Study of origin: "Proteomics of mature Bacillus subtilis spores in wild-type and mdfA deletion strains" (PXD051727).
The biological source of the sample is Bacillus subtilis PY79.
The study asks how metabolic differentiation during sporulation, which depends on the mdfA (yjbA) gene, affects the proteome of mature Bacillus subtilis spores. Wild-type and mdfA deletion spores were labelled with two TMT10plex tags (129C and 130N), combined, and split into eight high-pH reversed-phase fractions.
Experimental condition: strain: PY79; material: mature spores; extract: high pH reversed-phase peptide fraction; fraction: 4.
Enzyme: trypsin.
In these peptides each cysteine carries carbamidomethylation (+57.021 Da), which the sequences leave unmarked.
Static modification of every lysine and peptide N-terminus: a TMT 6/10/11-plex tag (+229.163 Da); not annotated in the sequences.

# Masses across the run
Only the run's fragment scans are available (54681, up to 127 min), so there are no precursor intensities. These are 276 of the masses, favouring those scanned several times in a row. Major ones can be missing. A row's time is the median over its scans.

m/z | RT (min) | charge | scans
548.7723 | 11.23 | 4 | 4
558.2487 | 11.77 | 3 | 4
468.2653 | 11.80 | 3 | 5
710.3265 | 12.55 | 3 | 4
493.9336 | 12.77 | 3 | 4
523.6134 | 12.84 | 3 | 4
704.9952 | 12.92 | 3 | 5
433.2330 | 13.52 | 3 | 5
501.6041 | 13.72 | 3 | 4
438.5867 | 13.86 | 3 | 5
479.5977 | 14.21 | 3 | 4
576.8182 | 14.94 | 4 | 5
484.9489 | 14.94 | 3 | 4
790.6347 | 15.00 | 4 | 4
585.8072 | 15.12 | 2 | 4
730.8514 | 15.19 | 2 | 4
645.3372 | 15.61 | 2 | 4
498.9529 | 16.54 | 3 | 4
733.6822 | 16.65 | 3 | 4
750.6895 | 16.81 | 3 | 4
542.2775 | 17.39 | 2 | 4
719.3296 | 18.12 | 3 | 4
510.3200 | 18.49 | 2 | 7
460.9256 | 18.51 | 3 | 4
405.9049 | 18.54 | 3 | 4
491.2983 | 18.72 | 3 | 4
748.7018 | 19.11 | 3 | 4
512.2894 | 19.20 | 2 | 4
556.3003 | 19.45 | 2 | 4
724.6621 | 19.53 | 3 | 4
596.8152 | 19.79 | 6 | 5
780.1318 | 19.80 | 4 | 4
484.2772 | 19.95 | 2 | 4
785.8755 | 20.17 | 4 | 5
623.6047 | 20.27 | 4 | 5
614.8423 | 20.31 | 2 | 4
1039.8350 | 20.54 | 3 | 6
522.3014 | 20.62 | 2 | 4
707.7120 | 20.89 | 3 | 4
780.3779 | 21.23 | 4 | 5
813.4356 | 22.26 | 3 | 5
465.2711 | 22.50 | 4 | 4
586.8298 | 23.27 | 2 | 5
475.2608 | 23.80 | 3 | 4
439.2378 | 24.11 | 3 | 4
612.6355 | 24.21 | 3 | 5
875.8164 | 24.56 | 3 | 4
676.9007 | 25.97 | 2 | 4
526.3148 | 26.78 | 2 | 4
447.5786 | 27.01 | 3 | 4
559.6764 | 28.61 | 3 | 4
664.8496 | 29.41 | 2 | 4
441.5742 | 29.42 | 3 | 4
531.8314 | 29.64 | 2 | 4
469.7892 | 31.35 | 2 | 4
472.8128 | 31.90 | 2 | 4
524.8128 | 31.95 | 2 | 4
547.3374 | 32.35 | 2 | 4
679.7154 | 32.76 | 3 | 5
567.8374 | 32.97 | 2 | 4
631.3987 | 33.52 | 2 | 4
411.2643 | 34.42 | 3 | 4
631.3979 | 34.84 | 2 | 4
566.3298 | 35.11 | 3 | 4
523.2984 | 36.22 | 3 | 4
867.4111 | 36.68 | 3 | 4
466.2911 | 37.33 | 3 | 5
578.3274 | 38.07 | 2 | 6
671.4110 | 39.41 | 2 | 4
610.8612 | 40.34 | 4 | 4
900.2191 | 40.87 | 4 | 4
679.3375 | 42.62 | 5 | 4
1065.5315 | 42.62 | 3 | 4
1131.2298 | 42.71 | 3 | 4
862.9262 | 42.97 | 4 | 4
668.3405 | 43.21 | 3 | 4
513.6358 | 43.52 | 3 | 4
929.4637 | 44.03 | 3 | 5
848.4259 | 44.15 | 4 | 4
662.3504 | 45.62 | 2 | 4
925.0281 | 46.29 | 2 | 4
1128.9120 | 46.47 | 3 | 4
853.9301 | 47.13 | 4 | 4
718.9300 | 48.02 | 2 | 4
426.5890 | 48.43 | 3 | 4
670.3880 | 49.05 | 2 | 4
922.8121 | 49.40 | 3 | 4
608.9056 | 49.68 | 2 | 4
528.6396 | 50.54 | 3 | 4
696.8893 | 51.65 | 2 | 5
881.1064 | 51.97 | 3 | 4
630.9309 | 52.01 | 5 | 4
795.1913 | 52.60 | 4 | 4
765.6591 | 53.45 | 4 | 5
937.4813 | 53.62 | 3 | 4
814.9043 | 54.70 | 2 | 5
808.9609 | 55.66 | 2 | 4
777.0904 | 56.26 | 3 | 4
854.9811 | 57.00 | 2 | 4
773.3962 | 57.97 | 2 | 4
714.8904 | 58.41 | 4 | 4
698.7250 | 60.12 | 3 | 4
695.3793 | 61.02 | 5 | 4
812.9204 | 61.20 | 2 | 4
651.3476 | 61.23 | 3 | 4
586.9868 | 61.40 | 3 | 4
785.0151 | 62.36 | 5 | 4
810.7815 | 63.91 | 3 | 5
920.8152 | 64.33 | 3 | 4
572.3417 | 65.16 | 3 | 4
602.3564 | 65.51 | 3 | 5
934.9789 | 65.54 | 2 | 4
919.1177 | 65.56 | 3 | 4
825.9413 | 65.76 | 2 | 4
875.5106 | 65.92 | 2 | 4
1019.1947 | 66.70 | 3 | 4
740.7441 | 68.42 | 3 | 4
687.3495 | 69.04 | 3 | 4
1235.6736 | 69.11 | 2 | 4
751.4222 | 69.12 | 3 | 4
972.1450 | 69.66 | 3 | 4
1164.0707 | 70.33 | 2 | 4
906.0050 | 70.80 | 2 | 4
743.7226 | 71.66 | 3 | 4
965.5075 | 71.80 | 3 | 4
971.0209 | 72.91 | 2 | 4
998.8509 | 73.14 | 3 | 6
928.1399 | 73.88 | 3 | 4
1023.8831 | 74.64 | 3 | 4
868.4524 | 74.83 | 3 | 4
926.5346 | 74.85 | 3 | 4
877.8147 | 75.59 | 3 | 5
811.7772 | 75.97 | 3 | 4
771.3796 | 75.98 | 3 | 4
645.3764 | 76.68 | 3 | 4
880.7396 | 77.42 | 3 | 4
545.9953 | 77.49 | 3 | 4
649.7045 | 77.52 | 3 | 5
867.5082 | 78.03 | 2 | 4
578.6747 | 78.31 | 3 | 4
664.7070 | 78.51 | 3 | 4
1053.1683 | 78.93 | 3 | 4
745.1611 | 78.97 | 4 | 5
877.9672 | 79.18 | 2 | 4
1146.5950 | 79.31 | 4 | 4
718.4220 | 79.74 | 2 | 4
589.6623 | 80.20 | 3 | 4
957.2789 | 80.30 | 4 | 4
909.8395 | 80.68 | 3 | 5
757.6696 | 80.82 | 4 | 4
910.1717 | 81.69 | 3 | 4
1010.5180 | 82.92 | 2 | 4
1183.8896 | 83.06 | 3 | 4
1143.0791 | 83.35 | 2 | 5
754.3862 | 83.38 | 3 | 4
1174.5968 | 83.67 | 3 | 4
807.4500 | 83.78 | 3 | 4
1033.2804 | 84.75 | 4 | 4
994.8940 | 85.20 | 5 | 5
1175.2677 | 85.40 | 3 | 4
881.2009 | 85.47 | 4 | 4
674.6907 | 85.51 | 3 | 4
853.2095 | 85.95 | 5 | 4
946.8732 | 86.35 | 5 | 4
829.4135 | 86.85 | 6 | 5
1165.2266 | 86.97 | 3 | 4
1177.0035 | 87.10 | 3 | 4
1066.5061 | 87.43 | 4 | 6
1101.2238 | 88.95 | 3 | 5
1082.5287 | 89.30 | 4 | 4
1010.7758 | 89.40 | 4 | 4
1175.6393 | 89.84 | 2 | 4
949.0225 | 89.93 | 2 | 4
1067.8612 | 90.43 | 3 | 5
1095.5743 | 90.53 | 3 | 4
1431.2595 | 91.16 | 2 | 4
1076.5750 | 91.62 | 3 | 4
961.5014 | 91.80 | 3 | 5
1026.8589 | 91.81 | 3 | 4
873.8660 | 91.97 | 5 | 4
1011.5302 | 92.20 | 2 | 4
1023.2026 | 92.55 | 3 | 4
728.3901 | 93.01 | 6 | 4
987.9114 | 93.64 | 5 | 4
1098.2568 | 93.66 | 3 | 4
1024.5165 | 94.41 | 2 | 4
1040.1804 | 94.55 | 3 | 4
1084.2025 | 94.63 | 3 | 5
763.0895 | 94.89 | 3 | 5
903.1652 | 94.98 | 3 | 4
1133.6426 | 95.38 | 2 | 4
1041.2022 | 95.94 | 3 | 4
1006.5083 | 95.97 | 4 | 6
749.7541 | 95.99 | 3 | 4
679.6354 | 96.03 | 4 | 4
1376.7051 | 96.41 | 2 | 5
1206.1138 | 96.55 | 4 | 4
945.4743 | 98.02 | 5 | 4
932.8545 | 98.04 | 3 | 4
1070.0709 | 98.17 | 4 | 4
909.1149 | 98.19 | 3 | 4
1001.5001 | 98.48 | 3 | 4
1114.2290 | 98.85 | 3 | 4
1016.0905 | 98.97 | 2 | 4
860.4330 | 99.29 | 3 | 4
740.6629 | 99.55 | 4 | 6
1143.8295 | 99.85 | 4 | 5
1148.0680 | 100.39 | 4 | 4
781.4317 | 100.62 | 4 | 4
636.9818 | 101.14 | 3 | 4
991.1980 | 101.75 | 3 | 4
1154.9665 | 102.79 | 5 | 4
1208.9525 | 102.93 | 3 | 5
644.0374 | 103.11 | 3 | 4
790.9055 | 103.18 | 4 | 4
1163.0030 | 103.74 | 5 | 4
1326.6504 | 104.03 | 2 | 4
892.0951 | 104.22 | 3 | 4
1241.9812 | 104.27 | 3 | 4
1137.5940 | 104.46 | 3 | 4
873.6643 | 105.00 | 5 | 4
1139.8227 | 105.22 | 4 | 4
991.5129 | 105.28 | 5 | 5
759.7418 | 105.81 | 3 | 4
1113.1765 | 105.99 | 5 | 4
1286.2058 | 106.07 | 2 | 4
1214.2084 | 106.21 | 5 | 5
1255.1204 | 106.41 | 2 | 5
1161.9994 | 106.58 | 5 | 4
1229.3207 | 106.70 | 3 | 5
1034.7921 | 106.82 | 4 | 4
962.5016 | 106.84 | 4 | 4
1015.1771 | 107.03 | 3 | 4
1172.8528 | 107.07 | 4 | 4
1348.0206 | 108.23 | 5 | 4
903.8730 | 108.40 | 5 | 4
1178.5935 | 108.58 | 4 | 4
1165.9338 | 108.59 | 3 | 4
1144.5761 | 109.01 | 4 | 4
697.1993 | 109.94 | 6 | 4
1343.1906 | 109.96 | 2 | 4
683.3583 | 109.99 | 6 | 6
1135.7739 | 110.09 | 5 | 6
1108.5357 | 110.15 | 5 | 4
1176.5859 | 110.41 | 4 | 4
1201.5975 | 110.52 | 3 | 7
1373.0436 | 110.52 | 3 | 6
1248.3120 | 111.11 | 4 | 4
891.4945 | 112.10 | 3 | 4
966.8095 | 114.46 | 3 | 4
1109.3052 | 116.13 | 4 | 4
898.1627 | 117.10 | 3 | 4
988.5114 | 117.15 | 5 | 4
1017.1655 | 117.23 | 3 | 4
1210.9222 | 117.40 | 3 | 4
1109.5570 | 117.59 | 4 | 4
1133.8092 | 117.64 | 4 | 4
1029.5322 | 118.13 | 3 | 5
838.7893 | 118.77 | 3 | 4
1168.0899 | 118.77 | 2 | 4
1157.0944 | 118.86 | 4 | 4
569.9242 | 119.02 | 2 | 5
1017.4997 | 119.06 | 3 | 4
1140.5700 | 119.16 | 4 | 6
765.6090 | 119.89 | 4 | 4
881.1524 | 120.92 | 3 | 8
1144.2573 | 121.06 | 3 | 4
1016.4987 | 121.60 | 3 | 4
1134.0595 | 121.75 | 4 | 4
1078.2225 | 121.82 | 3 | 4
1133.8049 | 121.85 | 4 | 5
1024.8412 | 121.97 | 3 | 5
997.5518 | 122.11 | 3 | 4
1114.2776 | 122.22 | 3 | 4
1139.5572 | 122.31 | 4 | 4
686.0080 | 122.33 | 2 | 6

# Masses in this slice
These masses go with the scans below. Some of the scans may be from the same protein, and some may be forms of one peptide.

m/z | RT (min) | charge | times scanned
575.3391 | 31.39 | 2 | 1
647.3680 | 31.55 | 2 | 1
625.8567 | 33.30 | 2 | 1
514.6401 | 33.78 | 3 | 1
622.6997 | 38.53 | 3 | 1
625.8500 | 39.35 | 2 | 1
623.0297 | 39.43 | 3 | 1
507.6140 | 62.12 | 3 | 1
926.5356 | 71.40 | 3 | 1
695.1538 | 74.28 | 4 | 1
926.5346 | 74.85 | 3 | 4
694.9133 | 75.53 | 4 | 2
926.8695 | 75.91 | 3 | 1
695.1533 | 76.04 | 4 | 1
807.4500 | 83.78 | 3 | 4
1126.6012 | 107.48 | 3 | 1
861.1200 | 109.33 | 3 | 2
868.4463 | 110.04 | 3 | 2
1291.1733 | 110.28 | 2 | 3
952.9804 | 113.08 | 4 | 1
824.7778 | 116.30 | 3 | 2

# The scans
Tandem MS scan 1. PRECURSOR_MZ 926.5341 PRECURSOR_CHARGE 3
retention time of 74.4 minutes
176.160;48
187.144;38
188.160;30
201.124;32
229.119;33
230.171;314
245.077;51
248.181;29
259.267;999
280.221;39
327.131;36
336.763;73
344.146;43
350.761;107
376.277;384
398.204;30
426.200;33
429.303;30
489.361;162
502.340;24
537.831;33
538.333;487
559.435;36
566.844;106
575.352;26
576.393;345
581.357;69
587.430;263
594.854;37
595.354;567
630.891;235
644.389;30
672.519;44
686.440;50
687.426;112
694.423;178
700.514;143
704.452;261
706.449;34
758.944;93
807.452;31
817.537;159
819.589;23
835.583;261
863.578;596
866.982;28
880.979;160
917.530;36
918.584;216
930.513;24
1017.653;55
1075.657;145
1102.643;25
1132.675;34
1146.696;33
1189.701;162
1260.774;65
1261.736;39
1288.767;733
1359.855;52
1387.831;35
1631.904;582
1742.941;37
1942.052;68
Fragment matches: 376.277 y1; 489.361 y2; 576.393 y3; 704.452 y4; 817.537 y5; 918.584 y6; 1017.653 y7; 1146.696 y8; 587.430 b1; 700.514 b2; 350.761 b2++; 863.578 b3; 1075.657 b5; 538.333 b5++; 1132.675 b6; 566.844 b6++; 1189.701 b7; 595.354 b7++; 1288.767 b8; 1387.831 b9; 694.423 b9++; 758.944 b10++; 1631.904 b11; 880.979 b12++; 930.513 b13++; 686.440 y4-H2O; 687.426 y4-NH3; 807.452 b11-H2O++; 1742.941 b12-H2O; 559.435 a1; 672.519 a2; 835.583 a3; 1260.774 a8; 201.124 int(VT); 229.119 int(VE); 245.077 int(ED); 327.131 int(PN(+0.98)GG); 344.146 int(VED); 426.200 int(PN(+0.98)GGV); 230.171 intact tag
Peptide candidates:
1. KLYPN(+0.98)GGVVEDEVTLQSIK [98%]
From: DNA-directed RNA polymerase subunit beta (rpoB, P37870)

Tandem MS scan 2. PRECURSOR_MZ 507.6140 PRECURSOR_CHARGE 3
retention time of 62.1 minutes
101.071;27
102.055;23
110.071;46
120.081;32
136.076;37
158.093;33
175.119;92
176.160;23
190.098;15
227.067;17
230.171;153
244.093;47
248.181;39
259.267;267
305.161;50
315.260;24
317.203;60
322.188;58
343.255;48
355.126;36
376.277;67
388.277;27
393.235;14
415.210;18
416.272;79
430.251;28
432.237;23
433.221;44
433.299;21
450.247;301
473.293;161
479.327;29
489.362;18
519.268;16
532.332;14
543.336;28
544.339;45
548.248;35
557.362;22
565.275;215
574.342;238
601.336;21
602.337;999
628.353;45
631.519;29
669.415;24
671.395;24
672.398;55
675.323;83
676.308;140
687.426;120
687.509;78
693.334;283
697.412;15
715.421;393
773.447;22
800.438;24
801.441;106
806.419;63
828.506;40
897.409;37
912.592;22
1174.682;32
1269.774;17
Fragment matches: 175.119 y1; 322.188 y2; 450.247 y3; 565.275 y4; 693.334 y5; 806.419 y6; 317.203 b1; 416.272 b2; 473.293 b3; 602.337 b4; 715.421 b5; 828.506 b6; 158.093 y1-NH3; 305.161 y2-NH3; 432.237 y3-H2O; 433.221 y3-NH3; 548.248 y4-NH3; 676.308 y5-NH3; 697.412 b5-H2O; 388.277 a2; 574.342 a4; 687.426 a5; 244.093 int(QN(+0.98)); 101.071 Q immonium; 102.055 E immonium; 120.081 F immonium; 230.171 intact tag
Peptide candidates:
1. SVGELLQN(+0.98)QFR [99%]
From: DNA-directed RNA polymerase subunit beta (rpoB, P37870)

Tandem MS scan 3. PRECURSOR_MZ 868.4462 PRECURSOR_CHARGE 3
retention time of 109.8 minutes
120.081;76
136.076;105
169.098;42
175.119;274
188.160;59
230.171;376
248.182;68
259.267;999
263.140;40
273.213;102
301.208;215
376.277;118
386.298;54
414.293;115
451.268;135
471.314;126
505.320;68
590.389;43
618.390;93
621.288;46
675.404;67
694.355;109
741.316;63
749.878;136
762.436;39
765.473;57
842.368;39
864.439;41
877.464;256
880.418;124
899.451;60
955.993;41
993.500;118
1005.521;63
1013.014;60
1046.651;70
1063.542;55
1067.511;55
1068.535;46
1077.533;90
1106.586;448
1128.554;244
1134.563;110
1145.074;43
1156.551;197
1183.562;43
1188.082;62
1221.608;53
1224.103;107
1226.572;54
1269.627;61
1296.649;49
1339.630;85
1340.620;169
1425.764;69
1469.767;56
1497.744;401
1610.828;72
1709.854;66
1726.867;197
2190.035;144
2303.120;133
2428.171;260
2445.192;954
Fragment matches: 175.119 y1; 451.268 y3; 694.355 y5; 880.418 y7; 993.500 y8; 1106.586 y9; 1221.608 y10; 1726.867 y14; 2190.035 y19; 2303.120 y20; 301.208 b1; 414.293 b2; 471.314 b3; 675.404 b5; 762.436 b6; 877.464 b7; 1005.521 b8; 1156.551 b9; 1269.627 b10; 1497.744 b12; 1610.828 b13; 1709.854 y14-NH3; 273.213 a1; 386.298 a2; 1128.554 a9; 120.081 F immonium; 136.076 Y immonium; 230.171 intact tag
Peptide candidates:
1. ALGFGSDQEILDLIGENEYLR with a sodium ion in place of a proton (+21.982 Da) (unlocalised) [90%]
From: DNA-directed RNA polymerase subunit beta (rpoB, P37870)

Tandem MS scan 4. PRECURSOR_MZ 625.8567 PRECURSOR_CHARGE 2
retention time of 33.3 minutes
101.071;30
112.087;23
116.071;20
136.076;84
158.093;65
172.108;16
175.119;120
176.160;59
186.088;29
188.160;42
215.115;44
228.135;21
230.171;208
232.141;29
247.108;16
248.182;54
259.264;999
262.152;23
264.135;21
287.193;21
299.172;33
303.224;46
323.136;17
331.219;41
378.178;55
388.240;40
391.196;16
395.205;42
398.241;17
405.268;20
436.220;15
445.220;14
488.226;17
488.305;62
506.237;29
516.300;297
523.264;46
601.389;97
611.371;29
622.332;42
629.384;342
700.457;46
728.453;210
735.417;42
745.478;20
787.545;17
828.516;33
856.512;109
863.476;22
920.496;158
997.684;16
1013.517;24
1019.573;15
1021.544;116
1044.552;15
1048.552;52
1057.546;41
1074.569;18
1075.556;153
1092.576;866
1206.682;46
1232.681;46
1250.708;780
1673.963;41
Fragment matches: 175.119 y1; 232.141 y2; 395.205 y3; 523.264 y4; 622.332 y5; 735.417 y6; 863.476 y7; 920.496 y8; 331.219 b1; 388.240 b2; 516.300 b3; 629.384 b4; 728.453 b5; 856.512 b6; 1019.573 b7; 158.093 y1-NH3; 215.115 y2-NH3; 378.178 y3-NH3; 506.237 y4-NH3; 611.371 b4-H2O; 303.224 a1; 488.305 a3; 601.389 a4; 700.457 a5; 828.516 a6; 1250.708 p; 299.172 int(GQL); 391.196 int(VQY); 398.241 int(GQLV); 101.071 Q immonium; 112.087 R-NH3 immonium; 136.076 Y immonium; 230.171 intact tag
Peptide candidates:
1. TGQLVQYGR [99%]
From: DNA-directed RNA polymerase subunit beta (rpoB, P37870)

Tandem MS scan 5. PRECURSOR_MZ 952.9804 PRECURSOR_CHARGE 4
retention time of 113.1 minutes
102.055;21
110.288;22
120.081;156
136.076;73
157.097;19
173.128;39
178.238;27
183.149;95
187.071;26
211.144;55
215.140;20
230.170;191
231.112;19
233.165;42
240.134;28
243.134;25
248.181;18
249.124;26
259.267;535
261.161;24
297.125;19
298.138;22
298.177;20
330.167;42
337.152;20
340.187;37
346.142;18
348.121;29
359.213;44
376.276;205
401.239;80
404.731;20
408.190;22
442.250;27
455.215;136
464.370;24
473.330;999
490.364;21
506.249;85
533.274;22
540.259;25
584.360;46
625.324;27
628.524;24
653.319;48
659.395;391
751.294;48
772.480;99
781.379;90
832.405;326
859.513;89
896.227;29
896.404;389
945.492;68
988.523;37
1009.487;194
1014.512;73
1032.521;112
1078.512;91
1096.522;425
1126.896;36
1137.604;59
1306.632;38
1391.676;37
Fragment matches: 376.276 y1; 473.330 y2; 659.395 y4; 772.480 y5; 859.513 y6; 1137.604 y8; 359.213 b1; 506.249 b2; 653.319 b3; 781.379 b4; 896.404 b5; 1009.487 b6; 1096.522 b7; 584.360 y3-H2O; 442.250 b2-CH4SO; 832.405 b5-CH4SO; 945.492 b6-CH4SO; 1032.521 b7-CH4SO; 1078.512 b7-H2O; 625.324 a3; 183.149 int(PI-CO); 187.071 int(GE); 211.144 int(PI); 215.140 int(IE-CO); 231.112 int(FT-H2O); 233.165 int(FI-CO); 243.134 int(IE); 249.124 int(FT); 261.161 int(FI); 298.177 int(ISP); 330.167 int(SLE); 340.187 int(PIE); 455.215 int(PIED); 102.055 E immonium; 120.081 F immonium; 136.076 Y immonium; 230.170 intact tag
Peptide candidates:
1. EM(+15.99)FQDISPIEDFTGNLSLEFIDYSLGEPK [99%]
From: DNA-directed RNA polymerase subunit beta (rpoB, P37870)

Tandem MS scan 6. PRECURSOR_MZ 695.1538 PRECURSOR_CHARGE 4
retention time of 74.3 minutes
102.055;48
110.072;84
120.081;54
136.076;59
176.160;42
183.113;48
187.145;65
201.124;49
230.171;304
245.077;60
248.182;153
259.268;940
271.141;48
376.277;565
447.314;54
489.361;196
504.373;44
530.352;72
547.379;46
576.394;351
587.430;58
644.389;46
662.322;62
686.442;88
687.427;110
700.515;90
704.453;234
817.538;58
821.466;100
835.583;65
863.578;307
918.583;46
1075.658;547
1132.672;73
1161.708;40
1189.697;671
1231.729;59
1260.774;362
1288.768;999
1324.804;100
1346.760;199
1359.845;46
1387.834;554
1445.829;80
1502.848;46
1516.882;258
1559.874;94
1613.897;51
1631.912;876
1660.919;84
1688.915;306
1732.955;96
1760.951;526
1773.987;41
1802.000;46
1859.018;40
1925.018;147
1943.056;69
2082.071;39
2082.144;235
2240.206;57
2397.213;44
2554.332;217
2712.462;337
Same neutral mass as scan 1, in a different charge state and at about the same time. The peaks in common include scan 1's b9, b11, y1, y2, y3, y4, y5 and y6.
Fragment matches: 376.277 y1; 489.361 y2; 576.394 y3; 704.453 y4; 817.538 y5; 918.583 y6; 587.430 b1; 700.515 b2; 863.578 b3; 1075.658 b5; 1132.672 b6; 1189.697 b7; 1288.768 b8; 1387.834 b9; 1516.882 b10; 1631.912 b11; 1760.951 b12; 686.442 y4-H2O; 687.427 y4-NH3; 1613.897 b11-H2O; 1943.056 b14-H2O; 835.583 a3; 1161.708 a7; 1260.774 a8; 1359.845 a9; 1732.955 a12; 183.113 int(VT-H2O); 201.124 int(VT); 245.077 int(ED); 102.055 E immonium; 136.076 Y immonium; 230.171 intact tag
Peptide candidates:
1. KLYPN(+0.98)GGVVEDEVTLQSIK [98%]
From: DNA-directed RNA polymerase subunit beta (rpoB, P37870)

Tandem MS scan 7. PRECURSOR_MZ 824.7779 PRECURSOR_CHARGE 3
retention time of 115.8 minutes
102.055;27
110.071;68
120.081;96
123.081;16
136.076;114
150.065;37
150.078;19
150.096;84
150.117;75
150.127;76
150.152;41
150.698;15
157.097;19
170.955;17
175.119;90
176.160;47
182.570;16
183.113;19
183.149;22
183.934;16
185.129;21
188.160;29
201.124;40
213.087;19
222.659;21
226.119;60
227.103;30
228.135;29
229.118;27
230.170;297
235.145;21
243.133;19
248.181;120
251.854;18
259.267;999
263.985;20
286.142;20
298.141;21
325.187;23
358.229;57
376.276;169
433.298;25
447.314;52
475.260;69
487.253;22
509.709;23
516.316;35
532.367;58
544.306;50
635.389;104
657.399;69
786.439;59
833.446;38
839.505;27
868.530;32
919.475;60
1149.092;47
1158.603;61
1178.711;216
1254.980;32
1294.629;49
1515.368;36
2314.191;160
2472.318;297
Fragment matches: 175.119 y1; 635.389 y5; 1178.711 y8; 358.229 b2; 544.306 b3; 657.399 b4; 786.439 b5; 1294.629 b9; 919.475 b12++; 516.316 a3; 2472.318 p; 102.055 E immonium; 136.076 Y immonium; 230.170 intact tag
Peptide candidates:
1. GAWLEYETDAKDVVYVR [90%]
From: DNA-directed RNA polymerase subunit beta (rpoB, P37870)

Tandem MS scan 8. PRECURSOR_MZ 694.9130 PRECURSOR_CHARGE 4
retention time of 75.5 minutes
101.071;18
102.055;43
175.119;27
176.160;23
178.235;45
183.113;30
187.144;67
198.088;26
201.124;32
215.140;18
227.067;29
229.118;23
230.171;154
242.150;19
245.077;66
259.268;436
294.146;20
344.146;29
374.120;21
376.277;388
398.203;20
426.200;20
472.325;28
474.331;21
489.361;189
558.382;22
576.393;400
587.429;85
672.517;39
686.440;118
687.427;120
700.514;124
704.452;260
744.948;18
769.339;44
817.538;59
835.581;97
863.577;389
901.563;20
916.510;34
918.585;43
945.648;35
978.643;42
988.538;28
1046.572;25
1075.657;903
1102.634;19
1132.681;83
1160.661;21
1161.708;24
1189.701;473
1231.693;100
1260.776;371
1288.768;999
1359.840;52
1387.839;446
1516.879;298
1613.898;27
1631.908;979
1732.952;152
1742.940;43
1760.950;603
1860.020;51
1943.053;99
Against scan 1, the neutral mass is about 0.96 Da lighter. Shared peaks include scan 1's b2, b3, y1, y2, y3, y4, y5 and y6.
Fragment matches: 376.277 y1; 489.361 y2; 576.393 y3; 704.452 y4; 817.538 y5; 918.585 y6; 587.429 b1; 700.514 b2; 863.577 b3; 558.382 y3-H2O; 686.440 y4-H2O; 687.427 y4-NH3; 901.563 y6-NH3; 1613.898 b11-NH3; 1742.940 b12-NH3; 1943.053 b14-NH3; 672.517 a2; 835.581 a3; 344.146 int(VED); 374.120 int(EDE); 101.071 Q immonium; 102.055 E immonium; 230.171 intact tag
Peptide candidates:
1. KLYPNGGVVEDEVTLQSIK [90%]
From: DNA-directed RNA polymerase subunit beta (rpoB, P37870)

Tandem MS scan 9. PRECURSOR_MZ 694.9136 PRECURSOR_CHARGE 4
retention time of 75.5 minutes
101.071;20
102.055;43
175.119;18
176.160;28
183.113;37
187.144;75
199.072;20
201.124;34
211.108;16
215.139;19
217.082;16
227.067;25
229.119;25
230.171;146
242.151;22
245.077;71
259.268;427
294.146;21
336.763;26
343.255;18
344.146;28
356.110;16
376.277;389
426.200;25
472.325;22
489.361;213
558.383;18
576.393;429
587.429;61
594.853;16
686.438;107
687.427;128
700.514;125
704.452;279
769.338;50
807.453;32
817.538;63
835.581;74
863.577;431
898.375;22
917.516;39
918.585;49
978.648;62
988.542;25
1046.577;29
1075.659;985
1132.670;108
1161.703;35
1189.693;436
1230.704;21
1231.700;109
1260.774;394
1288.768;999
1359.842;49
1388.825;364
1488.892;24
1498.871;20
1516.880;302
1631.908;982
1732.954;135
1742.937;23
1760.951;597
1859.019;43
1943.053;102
Same precursor as scan 8 and at about the same time. Shared peaks include that scan's b2, b3, y1, y2, y3, y4, y5 and y6.
Fragment matches: 376.277 y1; 489.361 y2; 576.393 y3; 704.452 y4; 817.538 y5; 918.585 y6; 587.429 b1; 700.514 b2; 863.577 b3; 558.383 y3-H2O; 686.438 y4-H2O; 687.427 y4-NH3; 1498.871 b10-NH3; 807.453 b11-NH3++; 1742.937 b12-NH3; 1943.053 b14-NH3; 835.581 a3; 344.146 int(VED); 101.071 Q immonium; 102.055 E immonium; 230.171 intact tag
Peptide candidates:
1. KLYPNGGVVEDEVTLQSIK [90%]
From: DNA-directed RNA polymerase subunit beta (rpoB, P37870)

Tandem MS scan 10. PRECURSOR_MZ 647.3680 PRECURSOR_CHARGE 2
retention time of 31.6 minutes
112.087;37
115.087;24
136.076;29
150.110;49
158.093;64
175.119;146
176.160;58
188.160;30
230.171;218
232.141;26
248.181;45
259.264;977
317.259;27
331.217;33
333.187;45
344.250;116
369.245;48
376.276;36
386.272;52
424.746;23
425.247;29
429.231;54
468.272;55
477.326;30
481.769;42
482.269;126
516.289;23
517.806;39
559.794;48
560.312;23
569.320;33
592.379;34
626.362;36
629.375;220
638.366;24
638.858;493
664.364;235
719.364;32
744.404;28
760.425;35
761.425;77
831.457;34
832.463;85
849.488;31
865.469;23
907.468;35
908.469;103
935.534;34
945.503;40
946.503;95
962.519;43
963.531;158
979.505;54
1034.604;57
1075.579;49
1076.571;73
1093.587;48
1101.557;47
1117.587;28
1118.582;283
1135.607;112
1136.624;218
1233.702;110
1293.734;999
Fragment matches: 175.119 y1; 232.141 y2; 516.289 y5; 629.375 y6; 744.404 y7; 907.468 y8; 386.272 b1; 664.364 b3; 424.746 b5++; 962.519 b6; 481.769 b6++; 158.093 y1-NH3; 760.425 b4-NH3; 831.457 b5-NH3; 945.503 b6-NH3; 112.087 R-NH3 immonium; 136.076 Y immonium; 230.171 intact tag; 425.247 b5++ 13C; 482.269 b6++ 13C; 761.425 b4-NH3 13C; 832.463 b5-NH3 13C; 908.469 y8 13C; 946.503 b6-NH3 13C; 963.531 b6 13C
Peptide candidates:
1. RYDLANVGR picked at isotope +1 [99%]
From: DNA-directed RNA polymerase subunit beta (rpoB, P37870)

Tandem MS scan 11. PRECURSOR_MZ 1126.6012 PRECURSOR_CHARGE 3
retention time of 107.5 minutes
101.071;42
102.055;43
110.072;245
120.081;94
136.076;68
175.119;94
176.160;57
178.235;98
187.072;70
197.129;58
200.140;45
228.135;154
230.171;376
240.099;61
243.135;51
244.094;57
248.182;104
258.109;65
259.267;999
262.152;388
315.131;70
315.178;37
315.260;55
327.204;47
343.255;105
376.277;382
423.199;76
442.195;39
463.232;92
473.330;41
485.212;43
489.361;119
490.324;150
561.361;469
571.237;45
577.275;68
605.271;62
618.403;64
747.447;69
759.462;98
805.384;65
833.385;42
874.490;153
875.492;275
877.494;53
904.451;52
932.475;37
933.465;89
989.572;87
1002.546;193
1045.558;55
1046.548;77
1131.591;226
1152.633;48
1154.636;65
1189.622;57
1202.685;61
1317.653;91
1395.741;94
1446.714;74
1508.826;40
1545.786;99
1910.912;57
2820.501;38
Fragment matches: 376.277 y1; 489.361 y2; 618.403 y3; 747.447 y4; 989.572 y6; 1152.633 y7; 343.255 b1; 490.324 b2; 561.361 b3; 759.462 b5; 874.490 b6; 1002.546 b7; 1131.591 b8; 1317.653 b10; 315.260 a1; 315.131 int(QEG); 327.204 int(VIN); 442.195 int(PTDQ); 571.237 int(PTDQE); 101.071 Q immonium; 102.055 E immonium; 120.081 F immonium; 136.076 Y immonium; 230.171 intact tag
Peptide candidates:
1. IFAPTDQEGEQVINVIGNAYIEEEIK [99%]
From: DNA-directed RNA polymerase subunit beta (rpoB, P37870)

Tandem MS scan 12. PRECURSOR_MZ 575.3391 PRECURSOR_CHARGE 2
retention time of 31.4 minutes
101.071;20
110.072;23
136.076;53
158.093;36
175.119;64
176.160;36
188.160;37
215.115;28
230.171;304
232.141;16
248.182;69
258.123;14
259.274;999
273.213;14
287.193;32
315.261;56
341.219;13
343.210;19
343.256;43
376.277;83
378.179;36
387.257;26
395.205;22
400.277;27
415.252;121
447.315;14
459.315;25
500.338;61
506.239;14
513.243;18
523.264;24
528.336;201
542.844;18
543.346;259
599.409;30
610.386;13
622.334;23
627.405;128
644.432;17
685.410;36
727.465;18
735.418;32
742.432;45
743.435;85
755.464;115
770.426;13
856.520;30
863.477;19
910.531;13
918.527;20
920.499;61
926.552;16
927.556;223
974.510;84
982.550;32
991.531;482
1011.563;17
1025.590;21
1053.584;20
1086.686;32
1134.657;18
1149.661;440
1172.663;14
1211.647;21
Against scan 4, this peptide measures about 101.04 Da lighter. Shared peaks include scan 4's y1, y2, y3, y4, y5, y6 and y7. Moved by the same mass: scan 4's b4 to 528.336 (b3 here), b5 to 627.405 (b4 here), b6 to 755.464 (b5 here), b7 to 918.527 (b6 here).
Fragment matches: 175.119 y1; 232.141 y2; 395.205 y3; 523.264 y4; 622.334 y5; 735.418 y6; 863.477 y7; 287.193 b1; 415.252 b2; 528.336 b3; 627.405 b4; 755.464 b5; 918.527 b6; 158.093 y1-NH3; 215.115 y2-NH3; 378.179 y3-NH3; 506.239 y4-NH3; 387.257 a2; 500.338 a3; 599.409 a4; 727.465 a5; 1149.661 p; 341.219 int(QLV); 101.071 Q immonium; 136.076 Y immonium; 230.171 intact tag
Peptide candidates:
1. GQLVQYGR [90%]
From: DNA-directed RNA polymerase subunit beta (rpoB, P37870)

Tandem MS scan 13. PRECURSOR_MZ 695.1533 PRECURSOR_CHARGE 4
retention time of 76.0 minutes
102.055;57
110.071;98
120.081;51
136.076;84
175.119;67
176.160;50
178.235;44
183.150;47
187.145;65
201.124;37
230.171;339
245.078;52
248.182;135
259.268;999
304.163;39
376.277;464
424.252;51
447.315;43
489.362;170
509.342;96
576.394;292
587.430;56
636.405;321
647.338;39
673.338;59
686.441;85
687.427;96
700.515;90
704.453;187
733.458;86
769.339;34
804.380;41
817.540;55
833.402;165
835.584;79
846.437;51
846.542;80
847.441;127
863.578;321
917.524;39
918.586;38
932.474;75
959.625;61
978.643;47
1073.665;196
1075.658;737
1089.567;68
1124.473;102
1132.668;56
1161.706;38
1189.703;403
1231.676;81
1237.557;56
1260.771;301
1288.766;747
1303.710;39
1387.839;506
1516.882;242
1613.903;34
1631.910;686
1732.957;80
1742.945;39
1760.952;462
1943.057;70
The same precursor as scan 6, but 2 min later. The peaks in common include scan 6's b11, b12, y1, y2, y3, y4, y5 and y6.
Fragment matches: 376.277 y1; 489.362 y2; 576.394 y3; 704.453 y4; 817.540 y5; 918.586 y6; 587.430 b1; 700.515 b2; 863.578 b3; 1075.658 b5; 1189.703 b7; 1288.766 b8; 1387.839 b9; 1516.882 b10; 1631.910 b11; 1760.952 b12; 686.441 y4-H2O; 687.427 y4-NH3; 1613.903 b11-H2O; 1742.945 b12-H2O; 1943.057 b14-H2O; 835.584 a3; 1161.706 a7; 1260.771 a8; 1732.957 a12; 201.124 int(VT); 245.078 int(ED); 102.055 E immonium; 136.076 Y immonium; 230.171 intact tag
Peptide candidates:
1. KLYPN(+0.98)GGVVEDEVTLQSIK [98%]
From: DNA-directed RNA polymerase subunit beta (rpoB, P37870)

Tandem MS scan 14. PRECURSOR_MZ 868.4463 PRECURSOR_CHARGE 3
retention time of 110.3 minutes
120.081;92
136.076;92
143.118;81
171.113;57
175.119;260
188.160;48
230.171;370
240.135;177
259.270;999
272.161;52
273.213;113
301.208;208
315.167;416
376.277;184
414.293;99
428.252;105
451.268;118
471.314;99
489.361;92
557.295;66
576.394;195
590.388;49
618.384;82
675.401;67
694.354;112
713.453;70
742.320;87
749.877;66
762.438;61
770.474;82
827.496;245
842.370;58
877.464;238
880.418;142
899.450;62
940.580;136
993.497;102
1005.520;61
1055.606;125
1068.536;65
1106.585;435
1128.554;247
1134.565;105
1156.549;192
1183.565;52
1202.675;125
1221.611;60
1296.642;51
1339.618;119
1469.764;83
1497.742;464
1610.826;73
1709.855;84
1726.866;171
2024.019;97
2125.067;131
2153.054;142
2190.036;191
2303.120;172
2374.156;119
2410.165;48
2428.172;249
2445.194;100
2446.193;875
The same precursor as scan 3. The peaks in common include that scan's y5, y7, y8, y9, y10, y14, y19 and y20.
Fragment matches: 175.119 y1; 451.268 y3; 694.354 y5; 880.418 y7; 993.497 y8; 1106.585 y9; 1221.611 y10; 1726.866 y14; 2190.036 y19; 2303.120 y20; 301.208 b1; 414.293 b2; 471.314 b3; 618.384 b4; 675.401 b5; 762.438 b6; 877.464 b7; 1005.520 b8; 1156.549 b9; 1497.742 b12; 1610.826 b13; 2024.019 b17; 2153.054 b18; 1709.855 y14-NH3; 273.213 a1; 590.388 a4; 1128.554 a9; 2125.067 a18; 120.081 F immonium; 136.076 Y immonium; 230.171 intact tag
Peptide candidates:
1. ALGFGSDQEILDLIGENEYLR, carrying a sodium ion in place of a proton (+21.982 Da) at an undetermined site [90%]
From: DNA-directed RNA polymerase subunit beta (rpoB, P37870)

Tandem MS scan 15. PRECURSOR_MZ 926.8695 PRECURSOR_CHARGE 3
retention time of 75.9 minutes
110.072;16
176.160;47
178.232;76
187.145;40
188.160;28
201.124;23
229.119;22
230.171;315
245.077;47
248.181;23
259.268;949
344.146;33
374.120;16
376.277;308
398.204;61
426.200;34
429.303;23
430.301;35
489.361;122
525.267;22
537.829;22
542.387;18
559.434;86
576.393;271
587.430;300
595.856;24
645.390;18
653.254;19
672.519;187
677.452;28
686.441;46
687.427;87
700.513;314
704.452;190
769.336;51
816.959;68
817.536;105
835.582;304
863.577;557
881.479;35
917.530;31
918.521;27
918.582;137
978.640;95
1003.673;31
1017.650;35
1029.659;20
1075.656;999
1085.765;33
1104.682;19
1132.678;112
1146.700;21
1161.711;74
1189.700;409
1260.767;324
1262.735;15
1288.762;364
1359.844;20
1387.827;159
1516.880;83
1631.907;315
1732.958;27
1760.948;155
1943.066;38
Fragment matches: 376.277 y1; 489.361 y2; 576.393 y3; 704.452 y4; 817.536 y5; 918.582 y6; 1017.650 y7; 1146.700 y8; 587.430 b1; 700.513 b2; 863.577 b3; 1075.656 b5; 1132.678 b6; 1189.700 b7; 1288.762 b8; 1387.827 b9; 1516.880 b10; 1631.907 b11; 1760.948 b12; 686.441 y4-H2O; 687.427 y4-NH3; 1943.066 b14-H2O; 559.434 a1; 672.519 a2; 835.582 a3; 1104.682 a6; 1161.711 a7; 1260.767 a8; 1359.844 a9; 1732.958 a12; 201.124 int(VT); 229.119 int(VE); 245.077 int(ED); 344.146 int(VED); 374.120 int(EDE); 426.200 int(PN(+0.98)GGV); 525.267 int(PN(+0.98)GGVV); 230.171 intact tag
Peptide candidates:
1. KLYPN(+0.98)GGVVEDEVTLQSIK picked at isotope +1 [90%]
From: DNA-directed RNA polymerase subunit beta (rpoB, P37870)

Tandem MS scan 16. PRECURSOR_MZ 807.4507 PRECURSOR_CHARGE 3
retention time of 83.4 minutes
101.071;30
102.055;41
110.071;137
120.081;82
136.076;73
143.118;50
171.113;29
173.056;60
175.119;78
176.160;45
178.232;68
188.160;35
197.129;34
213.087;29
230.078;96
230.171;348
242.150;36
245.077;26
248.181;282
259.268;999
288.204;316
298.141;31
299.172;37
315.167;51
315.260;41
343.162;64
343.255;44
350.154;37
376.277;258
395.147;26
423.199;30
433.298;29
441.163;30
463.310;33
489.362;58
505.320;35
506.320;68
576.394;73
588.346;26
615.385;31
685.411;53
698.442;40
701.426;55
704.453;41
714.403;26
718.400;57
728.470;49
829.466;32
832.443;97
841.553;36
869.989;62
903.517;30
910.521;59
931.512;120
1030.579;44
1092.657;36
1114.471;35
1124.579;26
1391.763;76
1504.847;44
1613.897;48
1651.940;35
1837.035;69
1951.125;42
Compared with scan 1, this peptide measures about 357.25 Da lighter. The peaks in common include that scan's y1, y2, y3 and y4. Moved by the same mass: scan 1's b2 to 343.255 (b1 here), b3 to 506.320 (b2 here), b5 to 718.400 (b4 here), b7 to 832.443 (b6 here), b8 to 931.512 (b7 here).
Fragment matches: 376.277 y1; 489.362 y2; 576.394 y3; 704.453 y4; 343.255 b1; 506.320 b2; 718.400 b4; 832.443 b6; 931.512 b7; 1030.579 b8; 315.260 a1; 903.517 a7; 101.071 Q immonium; 102.055 E immonium; 136.076 Y immonium; 230.171 intact tag
Peptide candidates:
1. LYPN(+0.98)GGVVEDEVTLQSIK [98%]
From: DNA-directed RNA polymerase subunit beta (rpoB, P37870)

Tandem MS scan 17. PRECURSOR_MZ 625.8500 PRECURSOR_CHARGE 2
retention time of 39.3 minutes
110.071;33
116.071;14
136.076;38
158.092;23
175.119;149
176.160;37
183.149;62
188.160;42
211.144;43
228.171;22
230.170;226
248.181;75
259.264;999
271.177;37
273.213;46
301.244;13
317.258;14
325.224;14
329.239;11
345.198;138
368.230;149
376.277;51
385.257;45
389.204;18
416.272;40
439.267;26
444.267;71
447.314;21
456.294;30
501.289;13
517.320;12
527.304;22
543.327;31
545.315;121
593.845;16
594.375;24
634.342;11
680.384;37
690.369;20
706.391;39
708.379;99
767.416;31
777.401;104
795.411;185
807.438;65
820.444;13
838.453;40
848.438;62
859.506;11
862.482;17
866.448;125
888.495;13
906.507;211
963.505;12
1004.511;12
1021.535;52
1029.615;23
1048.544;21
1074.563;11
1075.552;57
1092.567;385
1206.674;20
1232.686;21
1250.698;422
Fragment matches: 175.119 y1; 385.257 y3; 456.294 y4; 543.327 y5; 706.391 y6; 807.438 y7; 906.507 y8; 345.198 b1; 444.267 b2; 545.315 b3; 708.379 b4; 795.411 b5; 866.448 b6; 963.505 b7; 158.092 y1-NH3; 271.177 y2-NH3; 368.230 y3-NH3; 439.267 y4-NH3; 888.495 y8-H2O; 527.304 b3-H2O; 690.369 b4-H2O; 777.401 b5-H2O; 848.438 b6-H2O; 416.272 a2; 517.320 a3; 680.384 a4; 767.416 a5; 838.453 a6; 1250.698 p; 136.076 Y immonium; 230.170 intact tag
Peptide candidates:
1. DVTYSAPLR [99%]
From: DNA-directed RNA polymerase subunit beta (rpoB, P37870)

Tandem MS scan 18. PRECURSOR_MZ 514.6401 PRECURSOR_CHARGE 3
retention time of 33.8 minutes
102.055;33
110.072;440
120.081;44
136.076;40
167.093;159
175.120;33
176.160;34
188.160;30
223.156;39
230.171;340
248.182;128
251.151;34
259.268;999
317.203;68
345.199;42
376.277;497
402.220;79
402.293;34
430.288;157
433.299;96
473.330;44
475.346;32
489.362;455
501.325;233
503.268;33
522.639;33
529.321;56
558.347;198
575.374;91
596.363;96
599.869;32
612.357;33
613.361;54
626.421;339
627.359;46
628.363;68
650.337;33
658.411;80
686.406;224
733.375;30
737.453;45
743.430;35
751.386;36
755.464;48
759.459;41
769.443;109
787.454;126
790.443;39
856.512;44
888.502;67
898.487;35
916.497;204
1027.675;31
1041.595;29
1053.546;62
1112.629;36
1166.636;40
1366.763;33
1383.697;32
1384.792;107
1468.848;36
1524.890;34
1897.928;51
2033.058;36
Fragment matches: 376.277 y1; 489.362 y2; 626.421 y3; 755.464 y4; 856.512 y5; 1041.595 y7; 1112.629 y8; 613.361 y9++; 317.203 b1; 430.288 b2; 501.325 b3; 558.347 b4; 686.406 b5; 787.454 b6; 916.497 b7; 1166.636 b9; 737.453 y4-H2O; 769.443 b6-H2O; 898.487 b7-H2O; 402.293 a2; 473.330 a3; 658.411 a5; 759.459 a6; 888.502 a7; 223.156 int(HL-CO); 251.151 int(HL); 102.055 E immonium; 110.072 H immonium; 230.171 intact tag
Peptide candidates:
1. SIAGQTEHLK [99%]
From: Sensor protein BceS (bceS, O35044)

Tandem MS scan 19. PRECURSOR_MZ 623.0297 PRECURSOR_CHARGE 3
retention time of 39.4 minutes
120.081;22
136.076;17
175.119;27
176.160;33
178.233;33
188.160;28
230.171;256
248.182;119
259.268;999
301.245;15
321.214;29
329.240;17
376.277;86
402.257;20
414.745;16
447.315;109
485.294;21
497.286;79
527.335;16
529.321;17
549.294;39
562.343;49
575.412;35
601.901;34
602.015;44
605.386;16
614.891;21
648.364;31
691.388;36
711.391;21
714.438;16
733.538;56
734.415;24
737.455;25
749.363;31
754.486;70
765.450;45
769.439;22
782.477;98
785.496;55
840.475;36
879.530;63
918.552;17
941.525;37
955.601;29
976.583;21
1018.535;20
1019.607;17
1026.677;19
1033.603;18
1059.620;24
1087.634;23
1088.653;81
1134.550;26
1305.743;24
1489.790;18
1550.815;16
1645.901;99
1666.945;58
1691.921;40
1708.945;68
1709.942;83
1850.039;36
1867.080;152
Fragment matches: 376.277 y1; 447.315 y2; 562.343 y3; 691.388 y4; 782.477 b5; 879.530 b6; 976.583 b7; 1305.743 b10; 765.450 b5-NH3; 1059.620 b8-H2O; 754.486 a5; 1867.080 p; 230.171 intact tag
Peptide candidates:
1. LRPGEPPTVEN(+0.98)AK [90%]
From: DNA-directed RNA polymerase subunit beta (rpoB, P37870)

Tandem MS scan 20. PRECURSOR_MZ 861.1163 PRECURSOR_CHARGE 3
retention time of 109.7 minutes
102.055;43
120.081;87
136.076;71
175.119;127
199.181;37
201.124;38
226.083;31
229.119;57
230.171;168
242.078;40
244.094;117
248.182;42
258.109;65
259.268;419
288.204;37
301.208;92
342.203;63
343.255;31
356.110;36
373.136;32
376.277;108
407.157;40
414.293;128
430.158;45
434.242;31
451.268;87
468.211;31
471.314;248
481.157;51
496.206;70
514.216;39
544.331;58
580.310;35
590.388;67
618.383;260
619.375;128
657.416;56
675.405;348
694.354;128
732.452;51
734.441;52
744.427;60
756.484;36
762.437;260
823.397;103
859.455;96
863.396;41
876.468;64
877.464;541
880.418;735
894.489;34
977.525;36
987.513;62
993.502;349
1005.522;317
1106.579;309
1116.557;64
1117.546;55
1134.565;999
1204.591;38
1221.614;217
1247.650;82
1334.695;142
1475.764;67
Compared with scan 3, the neutral mass is about 21.99 Da lighter. Shared peaks include scan 3's b8, y1, y3, y5, y7, y8, y9 and y10. Shifted by that mass: scan 3's b9 to 1134.565, b10 to 1247.650, b12 to 1475.764.
Fragment matches: 175.119 y1; 288.204 y2; 451.268 y3; 580.310 y4; 694.354 y5; 823.397 y6; 880.418 y7; 993.502 y8; 1106.579 y9; 1221.614 y10; 1334.695 y11; 301.208 b1; 414.293 b2; 471.314 b3; 618.383 b4; 675.405 b5; 762.437 b6; 877.464 b7; 1005.522 b8; 1134.565 b9; 1247.650 b10; 1475.764 b12; 434.242 y3-NH3; 863.396 y7-NH3; 1204.591 y10-NH3; 744.427 b6-H2O; 859.455 b7-H2O; 987.513 b8-H2O; 1116.557 b9-H2O; 1117.546 b9-NH3; 590.388 a4; 734.441 a6; 977.525 a8; 201.124 int(LD-CO); 229.119 int(LD); 244.094 int(DQ); 258.109 int(QE); 342.203 int(ILD); 373.136 int(DQE); 407.157 int(NEY); 430.158 int(GENE); 102.055 E immonium; 120.081 F immonium; 136.076 Y immonium; 230.171 intact tag
Peptide candidates:
1. ALGFGSDQEILDLIGENEYLR [99%]
From: DNA-directed RNA polymerase subunit beta (rpoB, P37870)

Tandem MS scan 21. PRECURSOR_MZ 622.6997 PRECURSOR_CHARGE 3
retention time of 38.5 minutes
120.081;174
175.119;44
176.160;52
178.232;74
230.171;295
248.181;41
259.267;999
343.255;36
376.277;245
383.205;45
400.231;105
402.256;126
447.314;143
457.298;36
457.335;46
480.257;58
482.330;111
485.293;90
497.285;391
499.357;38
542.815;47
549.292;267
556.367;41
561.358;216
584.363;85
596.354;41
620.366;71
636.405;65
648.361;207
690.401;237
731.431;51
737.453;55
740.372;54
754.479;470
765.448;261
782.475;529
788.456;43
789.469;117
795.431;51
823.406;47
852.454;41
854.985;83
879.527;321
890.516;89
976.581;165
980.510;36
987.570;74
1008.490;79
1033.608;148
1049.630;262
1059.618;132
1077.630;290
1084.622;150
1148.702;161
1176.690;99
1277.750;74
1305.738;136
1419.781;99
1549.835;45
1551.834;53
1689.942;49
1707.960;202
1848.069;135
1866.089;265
Relative to scan 19, the neutral mass is about 0.99 Da lighter. Shared peaks include scan 19's b5, b6, b7, b10, y1 and y2. Shifted by that mass: scan 19's y3 to 561.358, y4 to 690.401.
Fragment matches: 376.277 y1; 447.314 y2; 561.358 y3; 690.401 y4; 789.469 y5; 890.516 y6; 987.570 y7; 1084.622 y8; 542.815 y8++; 343.255 b1; 499.357 b2; 782.475 b5; 879.527 b6; 976.581 b7; 1077.630 b8; 1176.690 b9; 1305.738 b10; 1419.781 b11; 482.330 b2-NH3; 636.405 b4-NH3; 765.448 b5-NH3; 1059.618 b8-H2O; 754.479 a5; 1049.630 a8; 1148.702 a9; 1277.750 a10; 1866.089 p; 230.171 intact tag
Peptide candidates:
1. LRPGEPPTVENAK [99%]
From: DNA-directed RNA polymerase subunit beta (rpoB, P37870)
Probable second peptide in the scan: TAM(+15.99)VFGQM(+15.99)NEPPGAR, 3+, precursor 622.97. Ions: 175.119 y1; 400.231 y4; 402.256 b2; 497.285 y5; 549.292 b3; 648.361 b4; 740.372 y7; 795.431 b5; 852.454 b6; 980.510 b7

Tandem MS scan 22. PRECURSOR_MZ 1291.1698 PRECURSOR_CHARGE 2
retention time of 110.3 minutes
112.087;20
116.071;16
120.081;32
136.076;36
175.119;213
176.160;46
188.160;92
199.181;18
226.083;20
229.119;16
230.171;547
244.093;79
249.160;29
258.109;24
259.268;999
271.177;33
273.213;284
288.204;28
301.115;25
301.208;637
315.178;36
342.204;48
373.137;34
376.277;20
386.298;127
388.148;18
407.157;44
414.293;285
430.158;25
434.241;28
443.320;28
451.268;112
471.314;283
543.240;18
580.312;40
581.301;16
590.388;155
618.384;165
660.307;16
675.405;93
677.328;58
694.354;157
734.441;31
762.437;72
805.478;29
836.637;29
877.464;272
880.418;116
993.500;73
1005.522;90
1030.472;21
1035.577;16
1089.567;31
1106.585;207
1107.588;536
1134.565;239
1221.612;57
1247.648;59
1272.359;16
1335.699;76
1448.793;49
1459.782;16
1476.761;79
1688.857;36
The same neutral mass as scan 20, at another charge. The peaks in common include scan 20's y2, y3, y4, y5, y7, y8, y9 and y10.
Fragment matches: 175.119 y1; 288.204 y2; 451.268 y3; 580.312 y4; 694.354 y5; 880.418 y7; 993.500 y8; 1106.585 y9; 1221.612 y10; 301.208 b1; 414.293 b2; 471.314 b3; 618.384 b4; 675.405 b5; 762.437 b6; 877.464 b7; 1005.522 b8; 1134.565 b9; 1247.648 b10; 271.177 y2-NH3; 434.241 y3-NH3; 677.328 y5-NH3; 1089.567 y9-NH3; 273.213 a1; 386.298 a2; 443.320 a3; 590.388 a4; 734.441 a6; 229.119 int(LD); 244.093 int(DQ); 258.109 int(QE); 301.115 int(GEN); 342.204 int(ILD); 373.137 int(DQE); 388.148 int(GSDQ); 407.157 int(NEY); 430.158 int(GENE); 112.087 R-NH3 immonium; 120.081 F immonium; 136.076 Y immonium; 230.171 intact tag
Peptide candidates:
1. ALGFGSDQEILDLIGENEYLR [99%]
From: DNA-directed RNA polymerase subunit beta (rpoB, P37870)

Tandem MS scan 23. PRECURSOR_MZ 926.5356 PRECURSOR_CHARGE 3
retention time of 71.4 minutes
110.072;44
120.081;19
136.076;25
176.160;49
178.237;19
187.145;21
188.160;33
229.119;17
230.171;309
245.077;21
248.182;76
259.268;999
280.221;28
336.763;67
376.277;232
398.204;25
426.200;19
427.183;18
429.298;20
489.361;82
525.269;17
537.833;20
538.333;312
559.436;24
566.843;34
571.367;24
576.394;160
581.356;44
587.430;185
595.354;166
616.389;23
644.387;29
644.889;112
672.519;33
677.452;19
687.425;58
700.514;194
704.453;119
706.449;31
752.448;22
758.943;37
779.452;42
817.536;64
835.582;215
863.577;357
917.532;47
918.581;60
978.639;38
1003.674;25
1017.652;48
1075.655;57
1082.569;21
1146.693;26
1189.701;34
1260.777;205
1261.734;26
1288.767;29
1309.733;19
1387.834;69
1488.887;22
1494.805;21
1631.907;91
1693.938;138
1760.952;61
The same neutral mass as scan 13, in a different charge state, but 5 min earlier. Recurring here: that scan's b11, b12, y1, y2, y3, y4, y5 and y6.
Fragment matches: 376.277 y1; 489.361 y2; 576.394 y3; 704.453 y4; 817.536 y5; 918.581 y6; 1017.652 y7; 1146.693 y8; 1261.734 y9; 587.430 b1; 700.514 b2; 863.577 b3; 1075.655 b5; 538.333 b5++; 566.843 b6++; 1189.701 b7; 595.354 b7++; 1288.767 b8; 644.889 b8++; 1387.834 b9; 758.943 b10++; 1631.907 b11; 1760.952 b12; 687.425 y4-NH3; 559.436 a1; 672.519 a2; 835.582 a3; 1260.777 a8; 229.119 int(VE); 245.077 int(ED); 426.200 int(PN(+0.98)GGV); 525.269 int(PN(+0.98)GGVV); 136.076 Y immonium; 230.171 intact tag
Peptide candidates:
1. KLYPN(+0.98)GGVVEDEVTLQSIK [98%]
From: DNA-directed RNA polymerase subunit beta (rpoB, P37870)

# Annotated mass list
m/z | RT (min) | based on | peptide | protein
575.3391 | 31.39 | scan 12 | GQLVQYGR | rpoB
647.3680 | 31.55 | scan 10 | RYDLANVGR picked at isotope +1 | rpoB
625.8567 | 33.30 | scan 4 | TGQLVQYGR | rpoB
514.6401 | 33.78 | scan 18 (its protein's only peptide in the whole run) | SIAGQTEHLK | bceS (rests on one peptide)
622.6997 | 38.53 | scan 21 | LRPGEPPTVENAK | rpoB
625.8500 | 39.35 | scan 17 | DVTYSAPLR | rpoB
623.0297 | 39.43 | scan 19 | LRPGEPPTVEN(+0.98)AK | rpoB
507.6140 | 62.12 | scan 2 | SVGELLQN(+0.98)QFR | rpoB
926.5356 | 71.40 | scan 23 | KLYPN(+0.98)GGVVEDEVTLQSIK | rpoB
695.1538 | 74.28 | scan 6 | KLYPN(+0.98)GGVVEDEVTLQSIK | rpoB
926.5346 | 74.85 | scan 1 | KLYPN(+0.98)GGVVEDEVTLQSIK | rpoB
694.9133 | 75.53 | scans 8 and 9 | KLYPNGGVVEDEVTLQSIK | rpoB
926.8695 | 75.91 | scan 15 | KLYPN(+0.98)GGVVEDEVTLQSIK picked at isotope +1 | rpoB
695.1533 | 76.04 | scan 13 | KLYPN(+0.98)GGVVEDEVTLQSIK | rpoB
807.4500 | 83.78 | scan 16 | LYPN(+0.98)GGVVEDEVTLQSIK | rpoB
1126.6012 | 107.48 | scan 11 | IFAPTDQEGEQVINVIGNAYIEEEIK | rpoB
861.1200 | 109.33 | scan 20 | ALGFGSDQEILDLIGENEYLR | rpoB
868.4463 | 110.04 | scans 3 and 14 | ALGFGSDQEILDLIGENEYLR + a sodium ion in place of a proton (+21.982 Da) (site open) | rpoB
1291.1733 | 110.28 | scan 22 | ALGFGSDQEILDLIGENEYLR | rpoB
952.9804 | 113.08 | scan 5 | EM(+15.99)FQDISPIEDFTGNLSLEFIDYSLGEPK | rpoB
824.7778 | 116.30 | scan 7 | GAWLEYETDAKDVVYVR | rpoB

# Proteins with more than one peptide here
- Scans 1, 2, 3, 4, 5, 6, 7, 8, 9, 10, 11, 12, 13, 14, 15, 16, 17, 19, 20, 21, 22 and 23: 12 peptides of DNA-directed RNA polymerase subunit beta (rpoB, P37870). These scans cover residues 2-10, 47-75, 85-93, 167-183, 198-218, 240-252, 264-272, 330-374 and 411-421 of its 1193 residues.